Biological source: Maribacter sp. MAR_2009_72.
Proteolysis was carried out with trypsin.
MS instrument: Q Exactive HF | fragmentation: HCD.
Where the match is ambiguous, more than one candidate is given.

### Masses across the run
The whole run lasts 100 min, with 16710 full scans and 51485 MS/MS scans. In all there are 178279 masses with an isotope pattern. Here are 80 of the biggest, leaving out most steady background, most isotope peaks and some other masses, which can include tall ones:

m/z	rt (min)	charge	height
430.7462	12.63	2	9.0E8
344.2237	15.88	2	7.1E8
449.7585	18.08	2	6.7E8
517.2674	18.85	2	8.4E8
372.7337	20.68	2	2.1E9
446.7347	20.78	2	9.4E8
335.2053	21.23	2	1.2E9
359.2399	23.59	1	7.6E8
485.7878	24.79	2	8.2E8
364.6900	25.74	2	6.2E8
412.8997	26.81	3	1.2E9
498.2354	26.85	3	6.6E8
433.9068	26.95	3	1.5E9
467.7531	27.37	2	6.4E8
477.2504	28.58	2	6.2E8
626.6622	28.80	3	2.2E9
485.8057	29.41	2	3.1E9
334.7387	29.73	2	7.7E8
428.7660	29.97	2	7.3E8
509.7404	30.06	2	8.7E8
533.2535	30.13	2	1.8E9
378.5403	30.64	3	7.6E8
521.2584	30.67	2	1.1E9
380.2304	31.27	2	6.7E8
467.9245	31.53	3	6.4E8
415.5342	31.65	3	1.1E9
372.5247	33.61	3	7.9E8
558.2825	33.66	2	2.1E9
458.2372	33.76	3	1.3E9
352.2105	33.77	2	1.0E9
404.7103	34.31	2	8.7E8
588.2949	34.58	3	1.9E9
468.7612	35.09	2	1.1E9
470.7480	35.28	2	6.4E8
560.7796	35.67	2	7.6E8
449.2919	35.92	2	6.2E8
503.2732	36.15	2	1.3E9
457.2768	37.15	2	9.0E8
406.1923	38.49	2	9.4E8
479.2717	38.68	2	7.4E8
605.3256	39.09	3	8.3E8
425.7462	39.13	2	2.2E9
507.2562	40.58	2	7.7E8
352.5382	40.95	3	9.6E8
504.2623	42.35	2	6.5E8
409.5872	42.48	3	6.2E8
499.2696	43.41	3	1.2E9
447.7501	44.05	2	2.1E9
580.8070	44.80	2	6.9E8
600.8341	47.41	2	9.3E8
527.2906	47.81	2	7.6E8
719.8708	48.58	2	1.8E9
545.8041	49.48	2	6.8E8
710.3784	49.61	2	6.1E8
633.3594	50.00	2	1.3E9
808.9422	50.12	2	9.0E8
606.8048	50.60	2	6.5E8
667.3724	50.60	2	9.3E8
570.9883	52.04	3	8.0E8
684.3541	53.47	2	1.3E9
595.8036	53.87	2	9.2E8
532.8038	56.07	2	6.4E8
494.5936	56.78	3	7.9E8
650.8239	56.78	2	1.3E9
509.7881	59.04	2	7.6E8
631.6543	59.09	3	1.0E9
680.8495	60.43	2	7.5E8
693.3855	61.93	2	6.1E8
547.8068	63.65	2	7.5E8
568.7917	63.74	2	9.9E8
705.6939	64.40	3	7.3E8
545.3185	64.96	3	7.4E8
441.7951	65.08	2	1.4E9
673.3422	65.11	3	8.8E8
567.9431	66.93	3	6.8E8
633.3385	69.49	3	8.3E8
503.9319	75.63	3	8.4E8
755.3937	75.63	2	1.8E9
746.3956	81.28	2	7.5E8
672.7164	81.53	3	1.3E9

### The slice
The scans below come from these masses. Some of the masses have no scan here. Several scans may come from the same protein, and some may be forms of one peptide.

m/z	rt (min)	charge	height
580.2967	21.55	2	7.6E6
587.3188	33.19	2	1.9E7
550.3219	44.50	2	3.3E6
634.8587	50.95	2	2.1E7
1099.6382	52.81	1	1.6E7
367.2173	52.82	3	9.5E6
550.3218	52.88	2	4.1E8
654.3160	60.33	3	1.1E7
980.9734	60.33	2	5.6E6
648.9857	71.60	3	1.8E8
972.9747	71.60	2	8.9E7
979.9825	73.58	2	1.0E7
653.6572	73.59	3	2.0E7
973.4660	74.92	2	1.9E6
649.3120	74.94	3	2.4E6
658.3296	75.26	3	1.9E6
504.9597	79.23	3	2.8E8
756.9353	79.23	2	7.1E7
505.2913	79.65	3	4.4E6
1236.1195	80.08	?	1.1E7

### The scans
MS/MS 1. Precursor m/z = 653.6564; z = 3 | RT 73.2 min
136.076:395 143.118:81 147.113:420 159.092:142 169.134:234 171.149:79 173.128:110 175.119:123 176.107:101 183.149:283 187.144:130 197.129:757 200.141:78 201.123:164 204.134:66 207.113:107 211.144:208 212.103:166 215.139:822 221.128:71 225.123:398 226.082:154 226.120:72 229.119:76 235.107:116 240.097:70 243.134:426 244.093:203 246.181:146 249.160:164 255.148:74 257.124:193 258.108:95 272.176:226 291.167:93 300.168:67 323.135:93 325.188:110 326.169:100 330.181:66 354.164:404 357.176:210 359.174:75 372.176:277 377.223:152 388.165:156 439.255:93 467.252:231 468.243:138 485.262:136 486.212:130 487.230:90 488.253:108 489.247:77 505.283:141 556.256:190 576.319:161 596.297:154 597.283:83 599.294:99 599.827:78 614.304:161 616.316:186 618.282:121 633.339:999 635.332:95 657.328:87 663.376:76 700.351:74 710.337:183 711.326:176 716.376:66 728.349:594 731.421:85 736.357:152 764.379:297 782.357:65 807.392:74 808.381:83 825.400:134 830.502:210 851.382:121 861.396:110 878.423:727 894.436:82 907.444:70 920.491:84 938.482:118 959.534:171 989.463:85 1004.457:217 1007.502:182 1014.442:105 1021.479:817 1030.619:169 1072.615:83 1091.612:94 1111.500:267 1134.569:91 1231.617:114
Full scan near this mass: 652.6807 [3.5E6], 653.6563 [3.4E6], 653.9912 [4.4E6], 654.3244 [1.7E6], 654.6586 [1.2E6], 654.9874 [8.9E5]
Top candidate: EIELENPLE(+14.02)NMGAQMVK (confidence 0.90)
From: Chaperonin GroEL (groEL, A0ABY0TZC6, Maribacter dokdonensis)
Annotation: 147.113: y1, 183.149: PL-CO internal, 211.144: PL internal, 212.103: NP internal, 215.139: a2, 225.123: b2-H2O, 226.082: EN-H2O internal, 240.097: E(+14.02)N-H2O internal, 243.134: b2, 244.093: EN internal, 246.181: y2, 257.124: GAQ internal, 258.108: E(+14.02)N internal, 325.188: NPL internal, 354.164: b3-H2O, 357.176: LEN internal, 359.174: QMV internal, 372.176: b3, 377.223: y3, 388.165: MGAQ internal, 467.252: b4-H2O, 468.243: NPLE(+14.02) internal, 485.262: b4, 488.253: y4-NH3, 505.283: y4, 576.319: y5, 596.297: b5-H2O, 614.304: b5, 616.316: y11^2+, 633.339: y6, 700.351: a6, 710.337: b6-H2O, 711.326: b6-NH3, 728.349: b6, 764.379: y7, 807.392: b7-H2O, 808.381: b7-NH3, 825.400: b7, 861.396: y8-NH3, 878.423: y8, 938.482: b8, 1004.457: y9-NH3, 1021.479: y9, 1134.569: y10, 1231.617: y11

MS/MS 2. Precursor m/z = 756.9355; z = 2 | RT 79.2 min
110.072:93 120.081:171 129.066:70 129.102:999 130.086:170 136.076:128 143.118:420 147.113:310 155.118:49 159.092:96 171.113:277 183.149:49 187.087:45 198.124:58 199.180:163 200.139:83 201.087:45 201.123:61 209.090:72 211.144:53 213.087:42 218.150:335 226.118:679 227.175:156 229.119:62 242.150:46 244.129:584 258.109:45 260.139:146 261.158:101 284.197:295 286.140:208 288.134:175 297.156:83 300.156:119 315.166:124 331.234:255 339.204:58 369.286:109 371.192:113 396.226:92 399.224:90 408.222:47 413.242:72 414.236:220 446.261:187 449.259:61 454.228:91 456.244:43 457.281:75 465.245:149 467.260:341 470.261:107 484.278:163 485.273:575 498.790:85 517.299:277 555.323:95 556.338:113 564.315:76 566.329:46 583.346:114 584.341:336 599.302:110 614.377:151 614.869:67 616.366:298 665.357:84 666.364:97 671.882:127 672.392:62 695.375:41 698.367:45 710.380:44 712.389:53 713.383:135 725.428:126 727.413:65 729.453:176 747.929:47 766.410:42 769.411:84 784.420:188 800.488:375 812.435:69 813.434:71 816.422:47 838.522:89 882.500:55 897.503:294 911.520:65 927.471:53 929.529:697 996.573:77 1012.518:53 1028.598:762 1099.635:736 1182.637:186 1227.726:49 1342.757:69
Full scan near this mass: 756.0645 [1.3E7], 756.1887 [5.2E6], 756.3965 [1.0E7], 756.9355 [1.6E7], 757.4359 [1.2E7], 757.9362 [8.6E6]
Top candidate: GIDKAVEAIVADLAK (confidence 0.99)
From: Chaperonin GroEL (groEL, A0ABY0TZC6, Maribacter dokdonensis)
Annotation: 129.102: y1-H2O, 130.086: y1-NH3, 143.118: a2, 147.113: y1, 171.113: b2, 200.139: y2-H2O, 201.087: EA internal, 201.123: y2-NH3, 218.150: y2, 229.119: ID internal, 244.129: DK internal, 286.140: b3, 300.156: AVE internal, 315.166: DKA internal, 331.234: y3, 371.192: AVEA internal, 396.226: b4-H2O, 399.224: IVAD internal, 413.242: VEAI internal, 414.236: b4, 446.261: y4, 449.259: b9^2+, 467.260: b5-H2O, 485.273: b5, 498.790: b10^2+, 517.299: y5, 566.329: b6-H2O, 584.341: b6, 616.366: y6, 671.882: y13^2+, 695.375: b7-H2O, 713.383: b7, 729.453: y7, 747.929: prec-H2O^2+, 766.410: b8-H2O, 784.420: b8, 800.488: y8, 897.503: b9, 911.520: y9-H2O, 929.529: y9, 996.573: b10, 1028.598: y10, 1099.635: y11, 1182.637: b12, 1227.726: y12, 1342.757: y13
Further peaks fit a co-eluting peptide: LLGIPQLDAETSTNFTVGFGGK (3+), giving 227.175: b2, 261.158: y3, 284.197: b3, 408.222: y4, 465.245: y5, 564.315: y6, 812.435: y8

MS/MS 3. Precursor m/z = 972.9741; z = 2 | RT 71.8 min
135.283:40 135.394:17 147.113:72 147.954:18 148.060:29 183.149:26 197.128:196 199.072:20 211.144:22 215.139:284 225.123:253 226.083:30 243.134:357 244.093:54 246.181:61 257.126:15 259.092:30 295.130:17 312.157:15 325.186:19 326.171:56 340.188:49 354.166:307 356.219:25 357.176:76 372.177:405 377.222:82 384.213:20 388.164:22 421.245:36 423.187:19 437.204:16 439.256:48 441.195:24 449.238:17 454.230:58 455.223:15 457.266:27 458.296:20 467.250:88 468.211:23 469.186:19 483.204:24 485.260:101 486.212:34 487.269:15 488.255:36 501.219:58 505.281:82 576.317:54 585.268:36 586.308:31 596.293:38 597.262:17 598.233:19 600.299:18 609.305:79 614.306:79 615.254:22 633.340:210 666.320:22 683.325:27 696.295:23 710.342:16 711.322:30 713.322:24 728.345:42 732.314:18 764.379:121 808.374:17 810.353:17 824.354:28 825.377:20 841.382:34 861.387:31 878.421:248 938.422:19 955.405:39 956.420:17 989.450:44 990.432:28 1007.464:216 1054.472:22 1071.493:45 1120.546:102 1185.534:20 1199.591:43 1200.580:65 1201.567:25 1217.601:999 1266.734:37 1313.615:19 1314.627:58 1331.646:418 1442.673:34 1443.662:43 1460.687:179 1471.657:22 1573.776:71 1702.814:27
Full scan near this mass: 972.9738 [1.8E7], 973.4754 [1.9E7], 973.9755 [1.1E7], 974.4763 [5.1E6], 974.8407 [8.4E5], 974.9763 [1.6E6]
Compared with scan 1, this peptide measures about 14.01 Da lighter. Recurring here: that scan's y1, y2, y3, y4, y5, y6, y7 and y8. Moved by the same mass, divided by the ion's charge: that scan's y9 to 1007.464, y10 to 1120.546, y11 to 1217.601, y11^2+ to 609.305.
Top candidate: EIELENPLENMGAQMVK (confidence 0.99)
From: Chaperonin GroEL (groEL, A0ABY0TZC6, Maribacter dokdonensis)
Annotation: 147.113: y1, 183.149: PL-CO internal, 211.144: PL internal, 215.139: a2, 225.123: b2-H2O, 226.083: EN-H2O internal, 243.134: b2, 244.093: EN internal, 246.181: y2, 257.126: GAQ internal, 325.186: NPL internal, 340.188: PLE internal, 354.166: b3-H2O, 356.219: IEL internal, 357.176: LEN internal, 372.177: b3, 377.222: y3, 388.164: MGAQ internal, 454.230: LENP internal, 457.266: a4, 467.250: b4-H2O, 485.260: b4, 487.269: y4-H2O, 488.255: y4-NH3, 505.281: y4, 576.317: y5, 585.268: PLENM internal, 586.308: a5, 596.293: b5-H2O, 600.299: y11-H2O^2+, 609.305: y11^2+, 614.306: b5, 633.340: y6, 666.320: y12^2+, 710.342: b6-H2O, 711.322: b6-NH3, 728.345: b6, 764.379: y7, 808.374: b7-NH3, 878.421: y8, 989.450: y9-H2O, 990.432: y9-NH3, 1007.464: y9, 1120.546: y10, 1199.591: y11-H2O, 1200.580: y11-NH3, 1217.601: y11, 1314.627: y12-NH3, 1331.646: y12, 1442.673: y13-H2O, 1443.662: y13-NH3, 1460.687: y13, 1573.776: y14, 1702.814: y15

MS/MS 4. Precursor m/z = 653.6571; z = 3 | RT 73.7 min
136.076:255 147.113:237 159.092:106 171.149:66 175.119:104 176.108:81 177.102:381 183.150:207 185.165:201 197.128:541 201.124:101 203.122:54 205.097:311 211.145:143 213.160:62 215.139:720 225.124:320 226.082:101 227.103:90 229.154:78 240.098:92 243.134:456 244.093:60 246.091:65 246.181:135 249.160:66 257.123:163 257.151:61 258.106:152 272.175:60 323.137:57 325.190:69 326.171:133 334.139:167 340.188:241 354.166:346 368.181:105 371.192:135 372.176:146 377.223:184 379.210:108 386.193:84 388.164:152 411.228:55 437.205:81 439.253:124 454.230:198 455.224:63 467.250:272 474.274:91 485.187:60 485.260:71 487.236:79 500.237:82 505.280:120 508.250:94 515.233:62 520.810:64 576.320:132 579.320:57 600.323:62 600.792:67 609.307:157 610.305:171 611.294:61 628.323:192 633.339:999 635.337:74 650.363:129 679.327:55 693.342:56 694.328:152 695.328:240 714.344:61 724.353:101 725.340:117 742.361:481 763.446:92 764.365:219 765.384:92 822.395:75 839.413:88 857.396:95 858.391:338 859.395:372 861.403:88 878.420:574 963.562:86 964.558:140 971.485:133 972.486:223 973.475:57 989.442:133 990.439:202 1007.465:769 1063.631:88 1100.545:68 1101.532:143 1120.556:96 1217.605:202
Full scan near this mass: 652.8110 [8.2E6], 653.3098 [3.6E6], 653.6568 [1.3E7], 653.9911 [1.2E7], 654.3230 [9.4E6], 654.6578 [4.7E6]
Same precursor as scan 1. A modification may sit on another residue here, which would move the fragments between the two sites. The peaks in common include scan 1's b4, y1, y2, y3, y4, y5, y6 and y8.
Top candidate: EIELE(+14.02)NPLENMGAQMVK (confidence 0.90)
From: Chaperonin GroEL (groEL, A0ABY0TZC6, Maribacter dokdonensis)
Annotation: 147.113: y1, 183.150: PL-CO internal, 211.145: PL internal, 215.139: a2, 225.124: b2-H2O, 226.082: EN-H2O internal, 229.154: y2-NH3, 240.098: E(+14.02)N-H2O internal, 243.134: b2, 244.093: EN internal, 246.091: NM internal, 246.181: y2, 257.123: GAQ internal, 257.151: LE(+14.02) internal, 258.106: E(+14.02)N internal, 325.190: NPL internal, 340.188: PLE internal, 354.166: b3-H2O, 368.181: ELE(+14.02)-H2O internal, 371.192: LE(+14.02)N internal, 372.176: b3, 377.223: y3, 386.193: ELE(+14.02) internal, 388.164: MGAQ internal, 454.230: NPLE internal, 467.250: b4-H2O, 485.260: b4, 500.237: ELE(+14.02)N internal, 505.280: y4, 576.320: y5, 600.323: a5, 600.792: y11-NH3^2+, 609.307: y11^2+, 610.305: b5-H2O, 628.323: b5, 633.339: y6, 724.353: b6-H2O, 725.340: b6-NH3, 742.361: b6, 822.395: b7-NH3, 839.413: b7, 861.403: y8-NH3, 878.420: y8, 989.442: y9-H2O, 990.439: y9-NH3, 1007.465: y9, 1120.556: y10, 1217.605: y11

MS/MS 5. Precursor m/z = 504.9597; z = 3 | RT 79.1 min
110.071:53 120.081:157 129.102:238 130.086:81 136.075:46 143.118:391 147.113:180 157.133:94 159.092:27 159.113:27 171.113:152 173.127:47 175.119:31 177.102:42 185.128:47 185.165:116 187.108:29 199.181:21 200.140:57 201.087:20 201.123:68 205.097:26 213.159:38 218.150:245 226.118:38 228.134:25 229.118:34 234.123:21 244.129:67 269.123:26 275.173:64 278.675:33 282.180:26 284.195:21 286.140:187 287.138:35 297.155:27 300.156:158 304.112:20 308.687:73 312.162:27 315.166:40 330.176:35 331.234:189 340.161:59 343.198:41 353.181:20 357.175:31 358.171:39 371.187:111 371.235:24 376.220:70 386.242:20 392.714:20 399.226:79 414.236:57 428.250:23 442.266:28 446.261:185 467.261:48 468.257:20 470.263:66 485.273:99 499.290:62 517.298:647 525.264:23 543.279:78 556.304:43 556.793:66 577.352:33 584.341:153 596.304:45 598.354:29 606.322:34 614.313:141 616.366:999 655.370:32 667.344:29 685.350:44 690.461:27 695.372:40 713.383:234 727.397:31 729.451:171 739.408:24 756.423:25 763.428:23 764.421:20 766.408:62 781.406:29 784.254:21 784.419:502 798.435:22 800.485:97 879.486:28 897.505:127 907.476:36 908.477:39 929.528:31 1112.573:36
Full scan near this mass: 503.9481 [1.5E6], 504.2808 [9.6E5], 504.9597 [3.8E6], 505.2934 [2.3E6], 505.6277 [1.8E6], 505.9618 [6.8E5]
Same neutral mass as scan 2, at another charge and at about the same time. Recurring here: that scan's y2, y3, y4, y5, y6, y7, y8 and y9.
Top candidate: GIDKAVEAIVADLAK (confidence 0.99)
From: Chaperonin GroEL (groEL, A0ABY0TZC6, Maribacter dokdonensis)
Annotation: 129.102: y1-H2O, 130.086: y1-NH3, 143.118: a2, 147.113: y1, 157.133: AI-CO internal, 171.113: b2, 185.128: AI internal, 185.165: IV-CO internal, 200.140: y2-H2O, 201.087: EA internal, 201.123: y2-NH3, 213.159: IV internal, 218.150: y2, 229.118: ID internal, 244.129: DK internal, 284.195: AIV internal, 286.140: b3, 300.156: AVE internal, 308.687: y6^2+, 315.166: DKA internal, 331.234: y3, 386.242: a4, 392.714: b8^2+, 399.226: IVAD internal, 414.236: b4, 428.250: y4-H2O, 446.261: y4, 467.261: b5-H2O, 485.273: b5, 517.298: y5, 584.341: b6, 598.354: y6-H2O, 616.366: y6, 695.372: b7-H2O, 713.383: b7, 729.451: y7, 756.423: a8, 766.408: b8-H2O, 784.419: b8, 800.485: y8, 879.486: b9-H2O, 897.505: b9, 929.528: y9

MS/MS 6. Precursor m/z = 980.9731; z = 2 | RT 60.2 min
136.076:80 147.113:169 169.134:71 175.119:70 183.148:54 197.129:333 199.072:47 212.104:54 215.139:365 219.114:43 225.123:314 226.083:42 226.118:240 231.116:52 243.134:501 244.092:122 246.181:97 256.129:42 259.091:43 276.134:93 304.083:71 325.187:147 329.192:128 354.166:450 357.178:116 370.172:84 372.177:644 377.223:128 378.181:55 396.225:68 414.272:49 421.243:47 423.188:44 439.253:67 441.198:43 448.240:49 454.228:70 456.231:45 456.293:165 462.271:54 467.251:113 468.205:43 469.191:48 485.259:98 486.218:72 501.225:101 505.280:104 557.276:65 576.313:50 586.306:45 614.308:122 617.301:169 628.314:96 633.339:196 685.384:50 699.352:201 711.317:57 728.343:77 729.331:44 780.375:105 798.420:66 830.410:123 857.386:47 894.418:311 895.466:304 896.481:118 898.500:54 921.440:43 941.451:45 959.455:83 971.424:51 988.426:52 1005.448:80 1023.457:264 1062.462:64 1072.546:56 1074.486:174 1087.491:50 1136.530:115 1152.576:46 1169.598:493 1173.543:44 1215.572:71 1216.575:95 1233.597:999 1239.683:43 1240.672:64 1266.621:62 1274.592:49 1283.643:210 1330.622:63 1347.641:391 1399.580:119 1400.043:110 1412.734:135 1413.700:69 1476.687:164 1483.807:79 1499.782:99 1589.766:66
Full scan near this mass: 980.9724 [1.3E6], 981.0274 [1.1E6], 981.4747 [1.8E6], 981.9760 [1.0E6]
Compared with scan 3, the neutral mass is about 16.00 Da heavier. Shared peaks include that scan's b5, b6, y1, y2, y3, y4, y5 and y6. Shifted by that mass, divided by the ion's charge: scan 3's y7 to 780.375, y8 to 894.418, y9 to 1023.457, y11 to 1233.597, y11^2+ to 617.301.
Top candidate: EIELENPLENM(+15.99)GAQMVK (confidence 0.99)
From: Chaperonin GroEL (groEL, A0ABY0TZC6, Maribacter dokdonensis)
Annotation: 147.113: y1, 212.104: NP internal, 215.139: a2, 225.123: b2-H2O, 226.083: EN-H2O internal, 231.116: MV internal, 243.134: b2, 244.092: EN internal, 246.181: y2, 325.187: NPL internal, 354.166: b3-H2O, 357.178: LEN internal, 372.177: b3, 377.223: y3, 454.228: LENP internal, 467.251: b4-H2O, 485.259: b4, 486.218: ELEN internal, 505.280: y4, 576.313: y5, 586.306: a5, 614.308: b5, 617.301: y11^2+, 633.339: y6, 711.317: b6-NH3, 728.343: b6, 780.375: y7, 894.418: y8, 1005.448: y9-H2O, 1023.457: y9, 1072.546: y10-CH4SO, 1169.598: y11-CH4SO, 1216.575: y11-NH3, 1233.597: y11, 1283.643: y12-CH4SO, 1330.622: y12-NH3, 1347.641: y12, 1476.687: y13, 1589.766: y14

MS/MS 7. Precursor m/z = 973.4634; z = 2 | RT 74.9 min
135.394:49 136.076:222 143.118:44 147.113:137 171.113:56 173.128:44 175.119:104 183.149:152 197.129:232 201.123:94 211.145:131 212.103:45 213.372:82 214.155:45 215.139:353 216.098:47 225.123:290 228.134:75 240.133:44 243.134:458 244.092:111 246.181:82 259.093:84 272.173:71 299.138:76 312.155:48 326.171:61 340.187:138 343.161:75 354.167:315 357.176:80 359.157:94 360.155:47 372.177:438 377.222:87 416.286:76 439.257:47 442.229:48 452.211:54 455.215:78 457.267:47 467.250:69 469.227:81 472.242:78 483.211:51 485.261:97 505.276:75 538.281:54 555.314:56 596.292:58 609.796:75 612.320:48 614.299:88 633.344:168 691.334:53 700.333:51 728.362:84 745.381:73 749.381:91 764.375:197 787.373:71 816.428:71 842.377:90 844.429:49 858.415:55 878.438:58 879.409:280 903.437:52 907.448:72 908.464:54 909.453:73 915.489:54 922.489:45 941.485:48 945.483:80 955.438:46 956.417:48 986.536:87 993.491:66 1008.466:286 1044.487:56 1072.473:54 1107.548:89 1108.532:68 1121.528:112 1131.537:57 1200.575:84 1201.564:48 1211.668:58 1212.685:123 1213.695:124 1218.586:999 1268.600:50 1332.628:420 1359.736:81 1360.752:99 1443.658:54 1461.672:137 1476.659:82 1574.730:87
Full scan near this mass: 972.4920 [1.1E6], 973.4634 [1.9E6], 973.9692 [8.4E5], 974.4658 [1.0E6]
Against scan 3, this peptide measures about 0.98 Da heavier. Shared peaks include scan 3's b4, b5, y1, y2, y3, y4, y6 and y7. Moved by the same mass, divided by the ion's charge: that scan's y8 to 879.409, y10 to 1121.528, y11 to 1218.586, y11^2+ to 609.796, y12 to 1332.628.
Top candidate: EIELENPLEN(+0.98)MGAQMVK (confidence 0.99)
From: Chaperonin GroEL (groEL, A0ABY0TZC6, Maribacter dokdonensis)
Annotation: 147.113: y1, 183.149: PL-CO internal, 211.145: PL internal, 212.103: NP internal, 215.139: a2, 216.098: EN-CO internal, 225.123: b2-H2O, 243.134: b2, 244.092: EN internal, 246.181: y2, 340.187: PLE internal, 354.167: b3-H2O, 357.176: LEN internal, 372.177: b3, 377.222: y3, 455.215: PLEN(+0.98) internal, 457.267: a4, 467.250: b4-H2O, 485.261: b4, 505.276: y4, 596.292: b5-H2O, 609.796: y11^2+, 614.299: b5, 633.344: y6, 764.375: y7, 879.409: y8, 1121.528: y10, 1200.575: y11-H2O, 1201.564: y11-NH3, 1218.586: y11, 1332.628: y12, 1443.658: y13-H2O, 1461.672: y13

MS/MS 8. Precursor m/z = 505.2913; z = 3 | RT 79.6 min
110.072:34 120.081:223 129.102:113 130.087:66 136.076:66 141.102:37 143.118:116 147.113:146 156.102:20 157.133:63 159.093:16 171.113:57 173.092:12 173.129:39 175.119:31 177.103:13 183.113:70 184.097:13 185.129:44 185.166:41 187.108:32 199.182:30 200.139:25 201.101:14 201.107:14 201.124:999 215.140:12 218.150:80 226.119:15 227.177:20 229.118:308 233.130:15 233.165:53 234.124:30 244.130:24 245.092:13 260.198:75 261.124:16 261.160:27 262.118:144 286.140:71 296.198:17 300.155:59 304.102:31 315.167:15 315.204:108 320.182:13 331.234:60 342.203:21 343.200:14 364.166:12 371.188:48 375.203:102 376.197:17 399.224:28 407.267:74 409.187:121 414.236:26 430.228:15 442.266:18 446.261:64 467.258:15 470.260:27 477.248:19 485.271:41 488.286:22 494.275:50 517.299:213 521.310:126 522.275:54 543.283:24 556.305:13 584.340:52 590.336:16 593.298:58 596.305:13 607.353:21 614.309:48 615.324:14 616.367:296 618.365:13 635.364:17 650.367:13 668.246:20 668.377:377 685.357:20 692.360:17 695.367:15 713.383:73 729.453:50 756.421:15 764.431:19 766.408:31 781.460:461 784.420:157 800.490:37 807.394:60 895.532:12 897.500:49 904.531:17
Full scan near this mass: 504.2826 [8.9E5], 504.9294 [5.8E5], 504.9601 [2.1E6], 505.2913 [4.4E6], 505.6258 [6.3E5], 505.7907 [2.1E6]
Top candidate: GIDKAVEAIVADLAK isolated at M+1 (confidence 0.99)
From: Chaperonin GroEL (groEL, A0ABY0TZC6, Maribacter dokdonensis)
Annotation: 129.102: y1-H2O, 130.087: y1-NH3, 143.118: a2, 147.113: y1, 157.133: AI-CO internal, 171.113: b2, 185.129: AI internal, 200.139: y2-H2O, 201.124: y2-NH3, 218.150: y2, 229.118: ID internal, 244.130: DK internal, 286.140: b3, 300.155: AVE internal, 315.167: DKA internal, 331.234: y3, 399.224: IVAD internal, 414.236: b4, 446.261: y4, 467.258: b5-H2O, 485.271: b5, 517.299: y5, 584.340: b6, 616.367: y6, 695.367: b7-H2O, 713.383: b7, 729.453: y7, 756.421: a8, 766.408: b8-H2O, 784.420: b8, 800.490: y8, 897.500: b9

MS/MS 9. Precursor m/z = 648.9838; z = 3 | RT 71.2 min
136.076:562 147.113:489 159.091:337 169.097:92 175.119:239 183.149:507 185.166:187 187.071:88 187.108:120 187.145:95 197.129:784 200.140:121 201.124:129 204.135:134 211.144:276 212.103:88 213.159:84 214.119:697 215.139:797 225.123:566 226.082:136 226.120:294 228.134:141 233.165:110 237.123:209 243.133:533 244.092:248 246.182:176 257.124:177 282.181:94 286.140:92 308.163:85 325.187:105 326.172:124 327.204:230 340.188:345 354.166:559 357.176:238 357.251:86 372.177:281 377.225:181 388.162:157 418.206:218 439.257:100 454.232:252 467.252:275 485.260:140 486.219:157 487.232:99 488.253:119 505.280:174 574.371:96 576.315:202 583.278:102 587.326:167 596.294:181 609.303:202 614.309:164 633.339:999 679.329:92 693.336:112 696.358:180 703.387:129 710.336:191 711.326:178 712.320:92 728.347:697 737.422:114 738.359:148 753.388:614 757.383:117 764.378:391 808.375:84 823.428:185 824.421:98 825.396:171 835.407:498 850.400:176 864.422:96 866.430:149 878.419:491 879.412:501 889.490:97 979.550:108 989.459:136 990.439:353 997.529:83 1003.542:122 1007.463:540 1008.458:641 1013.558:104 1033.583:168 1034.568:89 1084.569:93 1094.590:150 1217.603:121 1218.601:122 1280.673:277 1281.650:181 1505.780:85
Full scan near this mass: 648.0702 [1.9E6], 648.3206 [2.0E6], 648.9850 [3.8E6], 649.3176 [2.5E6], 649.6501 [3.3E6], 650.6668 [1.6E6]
The same neutral mass as scan 3, at another charge. The peaks in common include that scan's y4, y5, y6, y7, y8, y9, y11 and y11^2+.
Top candidate: EIELENPLENMGAQMVK (confidence 0.99)
From: Chaperonin GroEL (groEL, A0ABY0TZC6, Maribacter dokdonensis)
Annotation: 147.113: y1, 215.139: a2, 225.123: b2-H2O, 243.133: b2, 246.182: y2, 257.124: GAQ internal, 325.187: NPL internal, 340.188: PLE internal, 354.166: b3-H2O, 357.176: LEN internal, 372.177: b3, 377.225: y3, 388.162: MGAQ internal, 454.232: LENP internal, 467.252: b4-H2O, 485.260: b4, 486.219: ELEN internal, 488.253: y4-NH3, 505.280: y4, 576.315: y5, 596.294: b5-H2O, 609.303: y11^2+, 614.309: b5, 633.339: y6, 710.336: b6-H2O, 711.326: b6-NH3, 728.347: b6, 764.378: y7, 808.375: b7-NH3, 825.396: b7, 878.419: y8, 989.459: y9-H2O, 990.439: y9-NH3, 1007.463: y9, 1008.458: y9 isotope, 1217.603: y11, 1218.601: y11 isotope

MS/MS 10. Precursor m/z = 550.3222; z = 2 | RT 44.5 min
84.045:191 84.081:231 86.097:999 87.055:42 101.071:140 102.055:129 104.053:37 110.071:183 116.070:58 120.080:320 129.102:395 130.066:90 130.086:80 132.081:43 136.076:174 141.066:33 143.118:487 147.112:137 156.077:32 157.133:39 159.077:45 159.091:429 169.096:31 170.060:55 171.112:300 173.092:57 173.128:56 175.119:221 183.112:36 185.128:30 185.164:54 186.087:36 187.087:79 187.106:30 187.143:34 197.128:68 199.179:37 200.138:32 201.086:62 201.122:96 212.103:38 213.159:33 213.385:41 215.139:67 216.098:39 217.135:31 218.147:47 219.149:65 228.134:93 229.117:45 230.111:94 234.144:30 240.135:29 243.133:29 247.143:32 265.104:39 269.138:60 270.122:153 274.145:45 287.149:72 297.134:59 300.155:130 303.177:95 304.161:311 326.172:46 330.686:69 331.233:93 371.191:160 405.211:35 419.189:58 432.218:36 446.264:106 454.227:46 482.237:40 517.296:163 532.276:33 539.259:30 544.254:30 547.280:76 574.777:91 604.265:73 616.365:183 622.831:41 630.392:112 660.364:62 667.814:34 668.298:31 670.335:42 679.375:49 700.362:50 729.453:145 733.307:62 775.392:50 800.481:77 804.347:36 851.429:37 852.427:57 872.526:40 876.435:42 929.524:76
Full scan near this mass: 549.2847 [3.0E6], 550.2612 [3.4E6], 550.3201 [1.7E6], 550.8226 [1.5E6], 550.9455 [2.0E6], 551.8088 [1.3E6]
Relative to scan 2, this peptide measures about 413.23 Da lighter. The peaks in common include scan 2's y2, y3, y4, y5, y6, y7, y8 and y9. Moved by the same mass: scan 2's b6 to 171.112 (b2 here), b7 to 300.155 (b3 here), b8 to 371.191 (b4 here).
Top candidate: AVEAIVADLAK (confidence 0.99)
From: Chaperonin GroEL (groEL, A0ABY0TZC6, Maribacter dokdonensis)
Annotation: 84.045: imm(E-H2O), 84.081: imm(K-NH3), 86.097: imm(L/I), 102.055: imm(E), 129.102: y1-H2O, 130.086: y1-NH3, 143.118: a2, 147.112: y1, 171.112: b2, 200.138: y2-H2O, 201.122: y2-NH3, 218.147: y2, 300.155: b3, 331.233: y3, 371.191: b4, 446.264: y4, 517.296: y5, 616.365: y6, 729.453: y7, 800.481: y8, 929.524: y9

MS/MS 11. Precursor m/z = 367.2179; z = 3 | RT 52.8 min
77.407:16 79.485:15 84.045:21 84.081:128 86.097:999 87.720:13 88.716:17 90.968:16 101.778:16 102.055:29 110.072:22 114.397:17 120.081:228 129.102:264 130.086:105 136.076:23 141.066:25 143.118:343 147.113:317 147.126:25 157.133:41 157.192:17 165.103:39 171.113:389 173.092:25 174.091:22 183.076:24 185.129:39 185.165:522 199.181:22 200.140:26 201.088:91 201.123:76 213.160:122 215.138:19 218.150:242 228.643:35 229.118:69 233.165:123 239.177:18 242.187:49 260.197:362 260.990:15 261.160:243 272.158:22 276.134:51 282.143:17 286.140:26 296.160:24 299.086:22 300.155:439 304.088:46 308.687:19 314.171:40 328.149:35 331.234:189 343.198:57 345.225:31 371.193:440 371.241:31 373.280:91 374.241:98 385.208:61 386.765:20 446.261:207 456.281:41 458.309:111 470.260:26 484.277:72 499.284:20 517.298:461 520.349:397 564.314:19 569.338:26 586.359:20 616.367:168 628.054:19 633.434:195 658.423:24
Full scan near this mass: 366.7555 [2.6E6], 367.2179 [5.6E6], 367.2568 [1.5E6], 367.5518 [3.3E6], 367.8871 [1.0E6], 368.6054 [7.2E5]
The same neutral mass as scan 10, in a different charge state, but 8 min later. Shared peaks include scan 10's b3, b4, y1, y2, y3, y4, y5 and y6.
Top candidate: AVEAIVADLAK (confidence 0.99)
From: Chaperonin GroEL (groEL, A0ABY0TZC6, Maribacter dokdonensis)
Annotation: 84.045: imm(E-H2O), 84.081: imm(K-NH3), 86.097: imm(L/I), 102.055: imm(E), 129.102: y1-H2O, 130.086: y1-NH3, 143.118: a2, 147.113: y1, 157.133: AI-CO internal, 171.113: b2, 173.092: EA-CO internal, 183.076: EA-H2O internal, 185.129: AI internal, 185.165: IV-CO internal, 200.140: y2-H2O, 201.088: EA internal, 201.123: y2-NH3, 213.160: IV internal, 218.150: y2, 229.118: VE internal, 272.158: a3, 282.143: b3-H2O, 286.140: VAD internal, 296.160: EAI-H2O internal, 300.155: b3, 308.687: y6^2+, 314.171: EAI internal, 331.234: y3, 343.198: a4, 371.193: b4, 446.261: y4, 456.281: a5, 484.277: b5, 499.284: y5-H2O, 517.298: y5, 616.367: y6

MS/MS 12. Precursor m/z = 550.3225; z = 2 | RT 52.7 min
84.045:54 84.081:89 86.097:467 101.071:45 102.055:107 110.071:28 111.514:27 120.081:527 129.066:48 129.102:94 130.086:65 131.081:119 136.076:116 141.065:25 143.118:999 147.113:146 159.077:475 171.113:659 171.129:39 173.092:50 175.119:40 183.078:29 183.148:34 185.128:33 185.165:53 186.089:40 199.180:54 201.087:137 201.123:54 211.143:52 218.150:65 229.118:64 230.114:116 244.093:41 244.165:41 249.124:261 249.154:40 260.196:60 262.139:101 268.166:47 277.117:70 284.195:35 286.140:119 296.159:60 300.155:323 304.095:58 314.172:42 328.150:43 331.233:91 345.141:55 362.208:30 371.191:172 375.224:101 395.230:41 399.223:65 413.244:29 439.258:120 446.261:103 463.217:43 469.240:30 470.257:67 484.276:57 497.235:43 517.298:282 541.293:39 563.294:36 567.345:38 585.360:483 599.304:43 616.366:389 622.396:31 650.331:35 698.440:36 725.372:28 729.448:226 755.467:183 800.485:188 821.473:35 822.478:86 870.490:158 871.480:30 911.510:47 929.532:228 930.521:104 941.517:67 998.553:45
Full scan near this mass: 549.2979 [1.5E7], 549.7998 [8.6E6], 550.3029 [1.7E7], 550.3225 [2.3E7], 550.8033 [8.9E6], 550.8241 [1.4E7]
Same precursor as scan 10, but 8 min later. Recurring here: scan 10's y2, y3, y4, y5, y6, y7, y8 and y9.
Top candidate: AVEAIVADLAK (confidence 0.99)
From: Chaperonin GroEL (groEL, A0ABY0TZC6, Maribacter dokdonensis)
Annotation: 84.045: imm(E-H2O), 84.081: imm(K-NH3), 86.097: imm(L/I), 102.055: imm(E), 129.102: y1-H2O, 130.086: y1-NH3, 143.118: a2, 147.113: y1, 171.113: b2, 173.092: EA-CO internal, 183.078: EA-H2O internal, 185.128: AI internal, 201.087: EA internal, 201.123: y2-NH3, 218.150: y2, 229.118: VE internal, 284.195: AIV internal, 286.140: VAD internal, 296.159: EAI-H2O internal, 300.155: b3, 314.172: EAI internal, 331.233: y3, 371.191: b4, 399.223: IVAD internal, 446.261: y4, 484.276: b5, 517.298: y5, 616.366: y6, 729.448: y7, 800.485: y8, 911.510: y9-H2O, 929.532: y9
Further peaks fit a co-eluting peptide: TGADGLPLLDK (2+), giving 159.077: b2, 230.114: b3, 262.139: y2, 345.141: b4, 375.224: y3, 585.360: y5, 698.440: y6, 755.467: y7, 870.490: y8, 998.553: y10

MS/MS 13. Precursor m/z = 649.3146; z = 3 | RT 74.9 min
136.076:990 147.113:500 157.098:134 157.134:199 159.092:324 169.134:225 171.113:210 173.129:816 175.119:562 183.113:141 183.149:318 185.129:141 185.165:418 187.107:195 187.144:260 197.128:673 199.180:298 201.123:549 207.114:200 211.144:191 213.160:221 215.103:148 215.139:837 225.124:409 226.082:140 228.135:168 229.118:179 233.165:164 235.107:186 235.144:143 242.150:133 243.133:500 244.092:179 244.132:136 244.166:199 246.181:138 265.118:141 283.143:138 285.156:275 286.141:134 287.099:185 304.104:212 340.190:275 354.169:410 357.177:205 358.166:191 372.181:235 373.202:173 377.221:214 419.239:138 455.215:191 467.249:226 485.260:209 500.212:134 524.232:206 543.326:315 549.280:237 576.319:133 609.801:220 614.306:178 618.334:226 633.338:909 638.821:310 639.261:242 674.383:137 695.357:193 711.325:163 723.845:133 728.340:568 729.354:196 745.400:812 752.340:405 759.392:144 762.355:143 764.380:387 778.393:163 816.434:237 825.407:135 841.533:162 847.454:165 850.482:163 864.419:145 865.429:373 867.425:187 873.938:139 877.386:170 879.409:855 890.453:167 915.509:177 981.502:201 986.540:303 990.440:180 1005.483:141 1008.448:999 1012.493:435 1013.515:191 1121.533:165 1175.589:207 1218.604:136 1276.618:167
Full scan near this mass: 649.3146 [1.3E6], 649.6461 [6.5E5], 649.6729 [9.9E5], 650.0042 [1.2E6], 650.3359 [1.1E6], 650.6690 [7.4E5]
Same neutral mass as scan 7, in a different charge state and at about the same time. The peaks in common include scan 7's y2, y3, y6, y7, y8, y10, y11 and y11^2+.
Top candidate: EIELENPLEN(+0.98)MGAQMVK (confidence 0.99)
From: Chaperonin GroEL (groEL, A0ABY0TZC6, Maribacter dokdonensis)
Annotation: 147.113: y1, 215.139: a2, 225.124: b2-H2O, 243.133: b2, 246.181: y2, 340.190: PLE internal, 354.169: b3-H2O, 357.177: LEN internal, 372.181: b3, 377.221: y3, 455.215: PLEN(+0.98) internal, 467.249: b4-H2O, 485.260: b4, 576.319: y5, 609.801: y11^2+, 614.306: b5, 633.338: y6, 711.325: b6-NH3, 728.340: b6, 764.380: y7, 825.407: b7, 879.409: y8, 990.440: y9-H2O, 1008.448: y9, 1121.533: y10, 1218.604: y11

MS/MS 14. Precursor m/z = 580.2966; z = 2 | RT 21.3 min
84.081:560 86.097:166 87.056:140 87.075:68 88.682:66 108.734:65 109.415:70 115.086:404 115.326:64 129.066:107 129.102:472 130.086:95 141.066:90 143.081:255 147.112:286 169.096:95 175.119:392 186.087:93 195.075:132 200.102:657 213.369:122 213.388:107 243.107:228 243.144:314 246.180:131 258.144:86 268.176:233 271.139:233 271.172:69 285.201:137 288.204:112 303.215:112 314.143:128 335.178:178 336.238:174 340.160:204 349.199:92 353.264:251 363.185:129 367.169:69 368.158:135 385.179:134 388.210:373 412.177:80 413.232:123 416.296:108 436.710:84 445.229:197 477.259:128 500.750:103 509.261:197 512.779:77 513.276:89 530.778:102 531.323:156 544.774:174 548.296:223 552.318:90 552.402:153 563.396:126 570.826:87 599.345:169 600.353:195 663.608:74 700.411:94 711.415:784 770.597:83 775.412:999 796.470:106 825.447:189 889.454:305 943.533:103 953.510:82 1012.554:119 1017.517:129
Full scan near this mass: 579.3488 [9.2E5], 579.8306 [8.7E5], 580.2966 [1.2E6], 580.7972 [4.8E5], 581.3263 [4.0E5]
Top candidate: AAGANPM(+15.99)DLKR (confidence 0.99)
From: Chaperonin GroEL (groEL, A0ABY0TZC6, Maribacter dokdonensis)
Annotation: 84.081: imm(K-NH3), 86.097: imm(L/I), 87.056: imm(N), 115.086: a2, 143.081: b2, 175.119: y1, 200.102: b3, 243.107: GAN internal, 243.144: a4, 271.139: b4, 285.201: y2-H2O, 303.215: y2, 314.143: AGAN internal, 340.160: GANP internal, 367.169: b5-H2O, 368.158: b5-NH3, 385.179: b5, 388.210: y6^2+, 413.232: y7-CH4SO^2+, 416.296: y3, 445.229: y7^2+, 477.259: y9-CH4SO^2+, 500.750: y9-NH3^2+, 509.261: y9^2+, 512.779: y10-CH4SO^2+, 531.323: y4, 544.774: y10^2+, 548.296: prec-CH4SO^2+, 711.415: y6-CH4SO, 775.412: y6, 889.454: y7, 953.510: y9-CH4SO, 1017.517: y9

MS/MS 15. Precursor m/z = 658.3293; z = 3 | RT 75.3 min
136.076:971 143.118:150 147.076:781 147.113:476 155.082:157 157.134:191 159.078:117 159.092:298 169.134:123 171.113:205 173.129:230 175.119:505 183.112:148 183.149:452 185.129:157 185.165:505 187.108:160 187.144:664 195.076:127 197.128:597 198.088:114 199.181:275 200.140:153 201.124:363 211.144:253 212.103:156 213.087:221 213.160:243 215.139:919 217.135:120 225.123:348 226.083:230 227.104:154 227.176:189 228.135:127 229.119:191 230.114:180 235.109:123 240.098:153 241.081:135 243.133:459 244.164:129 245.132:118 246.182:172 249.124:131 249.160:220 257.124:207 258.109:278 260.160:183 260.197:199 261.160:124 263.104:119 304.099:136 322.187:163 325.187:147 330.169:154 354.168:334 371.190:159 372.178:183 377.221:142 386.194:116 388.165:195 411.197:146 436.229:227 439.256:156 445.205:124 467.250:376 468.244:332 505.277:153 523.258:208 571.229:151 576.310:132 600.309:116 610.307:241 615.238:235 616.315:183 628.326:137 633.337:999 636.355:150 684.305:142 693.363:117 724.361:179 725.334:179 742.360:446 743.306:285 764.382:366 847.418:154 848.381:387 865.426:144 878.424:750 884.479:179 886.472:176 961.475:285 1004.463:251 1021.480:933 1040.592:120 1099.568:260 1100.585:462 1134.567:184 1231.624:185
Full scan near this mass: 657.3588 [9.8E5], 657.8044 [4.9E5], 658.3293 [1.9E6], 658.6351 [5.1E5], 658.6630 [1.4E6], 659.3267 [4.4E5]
Relative to scan 4, the neutral mass is about 14.02 Da heavier. The peaks in common include that scan's b6, y1, y2, y3, y4, y5, y6 and y8. Shifted by that mass, divided by the ion's charge: that scan's y9 to 1021.480, y10 to 1134.567, y11 to 1231.624, y11^2+ to 616.315.
Top candidate: EIELE(+14.02)NPLE(+14.02)NMGAQMVK (confidence 0.90)
From: Chaperonin GroEL (groEL, A0ABY0TZC6, Maribacter dokdonensis)
Annotation: 147.113: y1, 215.139: a2, 225.123: b2-H2O, 243.133: b2, 246.182: y2, 257.124: GAQ internal, 325.187: NPL internal, 354.168: b3-H2O, 371.190: LE(+14.02)N internal, 372.178: b3, 377.221: y3, 386.194: ELE(+14.02) internal, 388.165: MGAQ internal, 467.250: b4-H2O, 468.244: LE(+14.02)NP internal, 505.277: y4, 576.310: y5, 610.307: b5-H2O, 616.315: y11^2+, 628.326: b5, 633.337: y6, 724.361: b6-H2O, 725.334: b6-NH3, 742.360: b6, 764.382: y7, 878.424: y8, 1004.463: y9-NH3, 1021.480: y9, 1134.567: y10, 1231.624: y11

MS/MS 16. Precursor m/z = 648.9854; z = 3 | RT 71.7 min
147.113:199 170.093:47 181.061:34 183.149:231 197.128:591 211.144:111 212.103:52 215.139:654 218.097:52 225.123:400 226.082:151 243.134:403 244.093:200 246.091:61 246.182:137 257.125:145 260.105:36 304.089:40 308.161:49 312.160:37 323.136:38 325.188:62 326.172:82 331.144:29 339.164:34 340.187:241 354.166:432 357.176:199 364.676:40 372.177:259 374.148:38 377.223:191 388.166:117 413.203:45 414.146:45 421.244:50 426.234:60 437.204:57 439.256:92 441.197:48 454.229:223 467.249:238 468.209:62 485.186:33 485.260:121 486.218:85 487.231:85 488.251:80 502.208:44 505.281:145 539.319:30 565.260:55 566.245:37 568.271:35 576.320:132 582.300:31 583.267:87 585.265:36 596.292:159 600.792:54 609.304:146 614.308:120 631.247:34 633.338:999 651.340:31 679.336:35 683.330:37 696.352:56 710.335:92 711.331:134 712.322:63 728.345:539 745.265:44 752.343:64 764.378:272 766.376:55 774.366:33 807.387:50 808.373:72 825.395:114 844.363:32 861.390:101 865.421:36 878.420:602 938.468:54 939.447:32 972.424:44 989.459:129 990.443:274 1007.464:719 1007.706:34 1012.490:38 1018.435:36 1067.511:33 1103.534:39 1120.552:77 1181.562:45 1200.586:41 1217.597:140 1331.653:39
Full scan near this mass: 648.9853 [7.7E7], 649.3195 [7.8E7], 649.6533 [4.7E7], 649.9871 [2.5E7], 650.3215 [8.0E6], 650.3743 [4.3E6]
The same neutral mass as scan 3, in a different charge state and at about the same time. Recurring here: scan 3's y6, y7, y8, y9, y10, y11, y11^2+ and y12.
Top candidate: EIELENPLENMGAQMVK (confidence 0.99)
From: Chaperonin GroEL (groEL, A0ABY0TZC6, Maribacter dokdonensis)
Annotation: 147.113: y1, 183.149: PL-CO internal, 211.144: PL internal, 212.103: NP internal, 215.139: a2, 218.097: NM-CO internal, 225.123: b2-H2O, 226.082: EN-H2O internal, 243.134: b2, 244.093: EN internal, 246.091: NM internal, 246.182: y2, 257.125: GAQ internal, 260.105: QM internal, 325.188: NPL internal, 331.144: AQM internal, 339.164: LEN-H2O internal, 340.187: PLE internal, 354.166: b3-H2O, 357.176: LEN internal, 372.177: b3, 374.148: NMGA internal, 377.223: y3, 388.166: MGAQ internal, 454.229: LENP internal, 467.249: b4-H2O, 485.260: b4, 486.218: ELEN internal, 488.251: y4-NH3, 505.281: y4, 576.320: y5, 596.292: b5-H2O, 600.792: y11-NH3^2+, 609.304: y11^2+, 614.308: b5, 633.338: y6, 710.335: b6-H2O, 711.331: b6-NH3, 728.345: b6, 764.378: y7, 807.387: b7-H2O, 808.373: b7-NH3, 825.395: b7, 861.390: y8-NH3, 878.420: y8, 938.468: b8, 989.459: y9-H2O, 990.443: y9-NH3, 1007.464: y9, 1067.511: b9, 1103.534: y10-NH3, 1120.552: y10, 1181.562: b10, 1200.586: y11-NH3, 1217.597: y11, 1331.653: y12

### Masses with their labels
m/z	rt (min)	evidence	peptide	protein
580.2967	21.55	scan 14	AAGANPM(+15.99)DLKR	groEL
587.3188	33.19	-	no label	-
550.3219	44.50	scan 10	AVEAIVADLAK	groEL
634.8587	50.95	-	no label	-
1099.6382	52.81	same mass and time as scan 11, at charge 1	AVEAIVADLAK	groEL
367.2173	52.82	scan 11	AVEAIVADLAK	groEL
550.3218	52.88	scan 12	AVEAIVADLAK	groEL
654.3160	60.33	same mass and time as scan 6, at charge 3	EIELENPLENM(+15.99)GAQMVK	groEL
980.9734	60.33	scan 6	EIELENPLENM(+15.99)GAQMVK	groEL
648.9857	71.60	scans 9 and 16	EIELENPLENMGAQMVK	groEL
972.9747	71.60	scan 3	EIELENPLENMGAQMVK	groEL
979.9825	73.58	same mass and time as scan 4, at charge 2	EIELE(+14.02)NPLENMGAQMVK	groEL
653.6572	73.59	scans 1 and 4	EIELENPLE(+14.02)NMGAQMVK	groEL
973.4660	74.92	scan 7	EIELENPLEN(+0.98)MGAQMVK	groEL
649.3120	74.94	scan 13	EIELENPLEN(+0.98)MGAQMVK	groEL
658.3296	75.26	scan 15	EIELE(+14.02)NPLE(+14.02)NMGAQMVK	groEL
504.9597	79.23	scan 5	GIDKAVEAIVADLAK	groEL
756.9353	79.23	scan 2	GIDKAVEAIVADLAK	groEL
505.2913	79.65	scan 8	GIDKAVEAIVADLAK isolated at M+1	groEL
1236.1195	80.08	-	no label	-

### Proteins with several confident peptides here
- Scans 1, 2, 3, 4, 5, 6, 7, 8, 9, 10, 11, 12, 13, 14, 15 and 16: 4 peptides of Chaperonin GroEL (groEL, A0ABY0TZC6, Maribacter dokdonensis). These scans cover residues 58-74 and 107-132 of its 544 residues.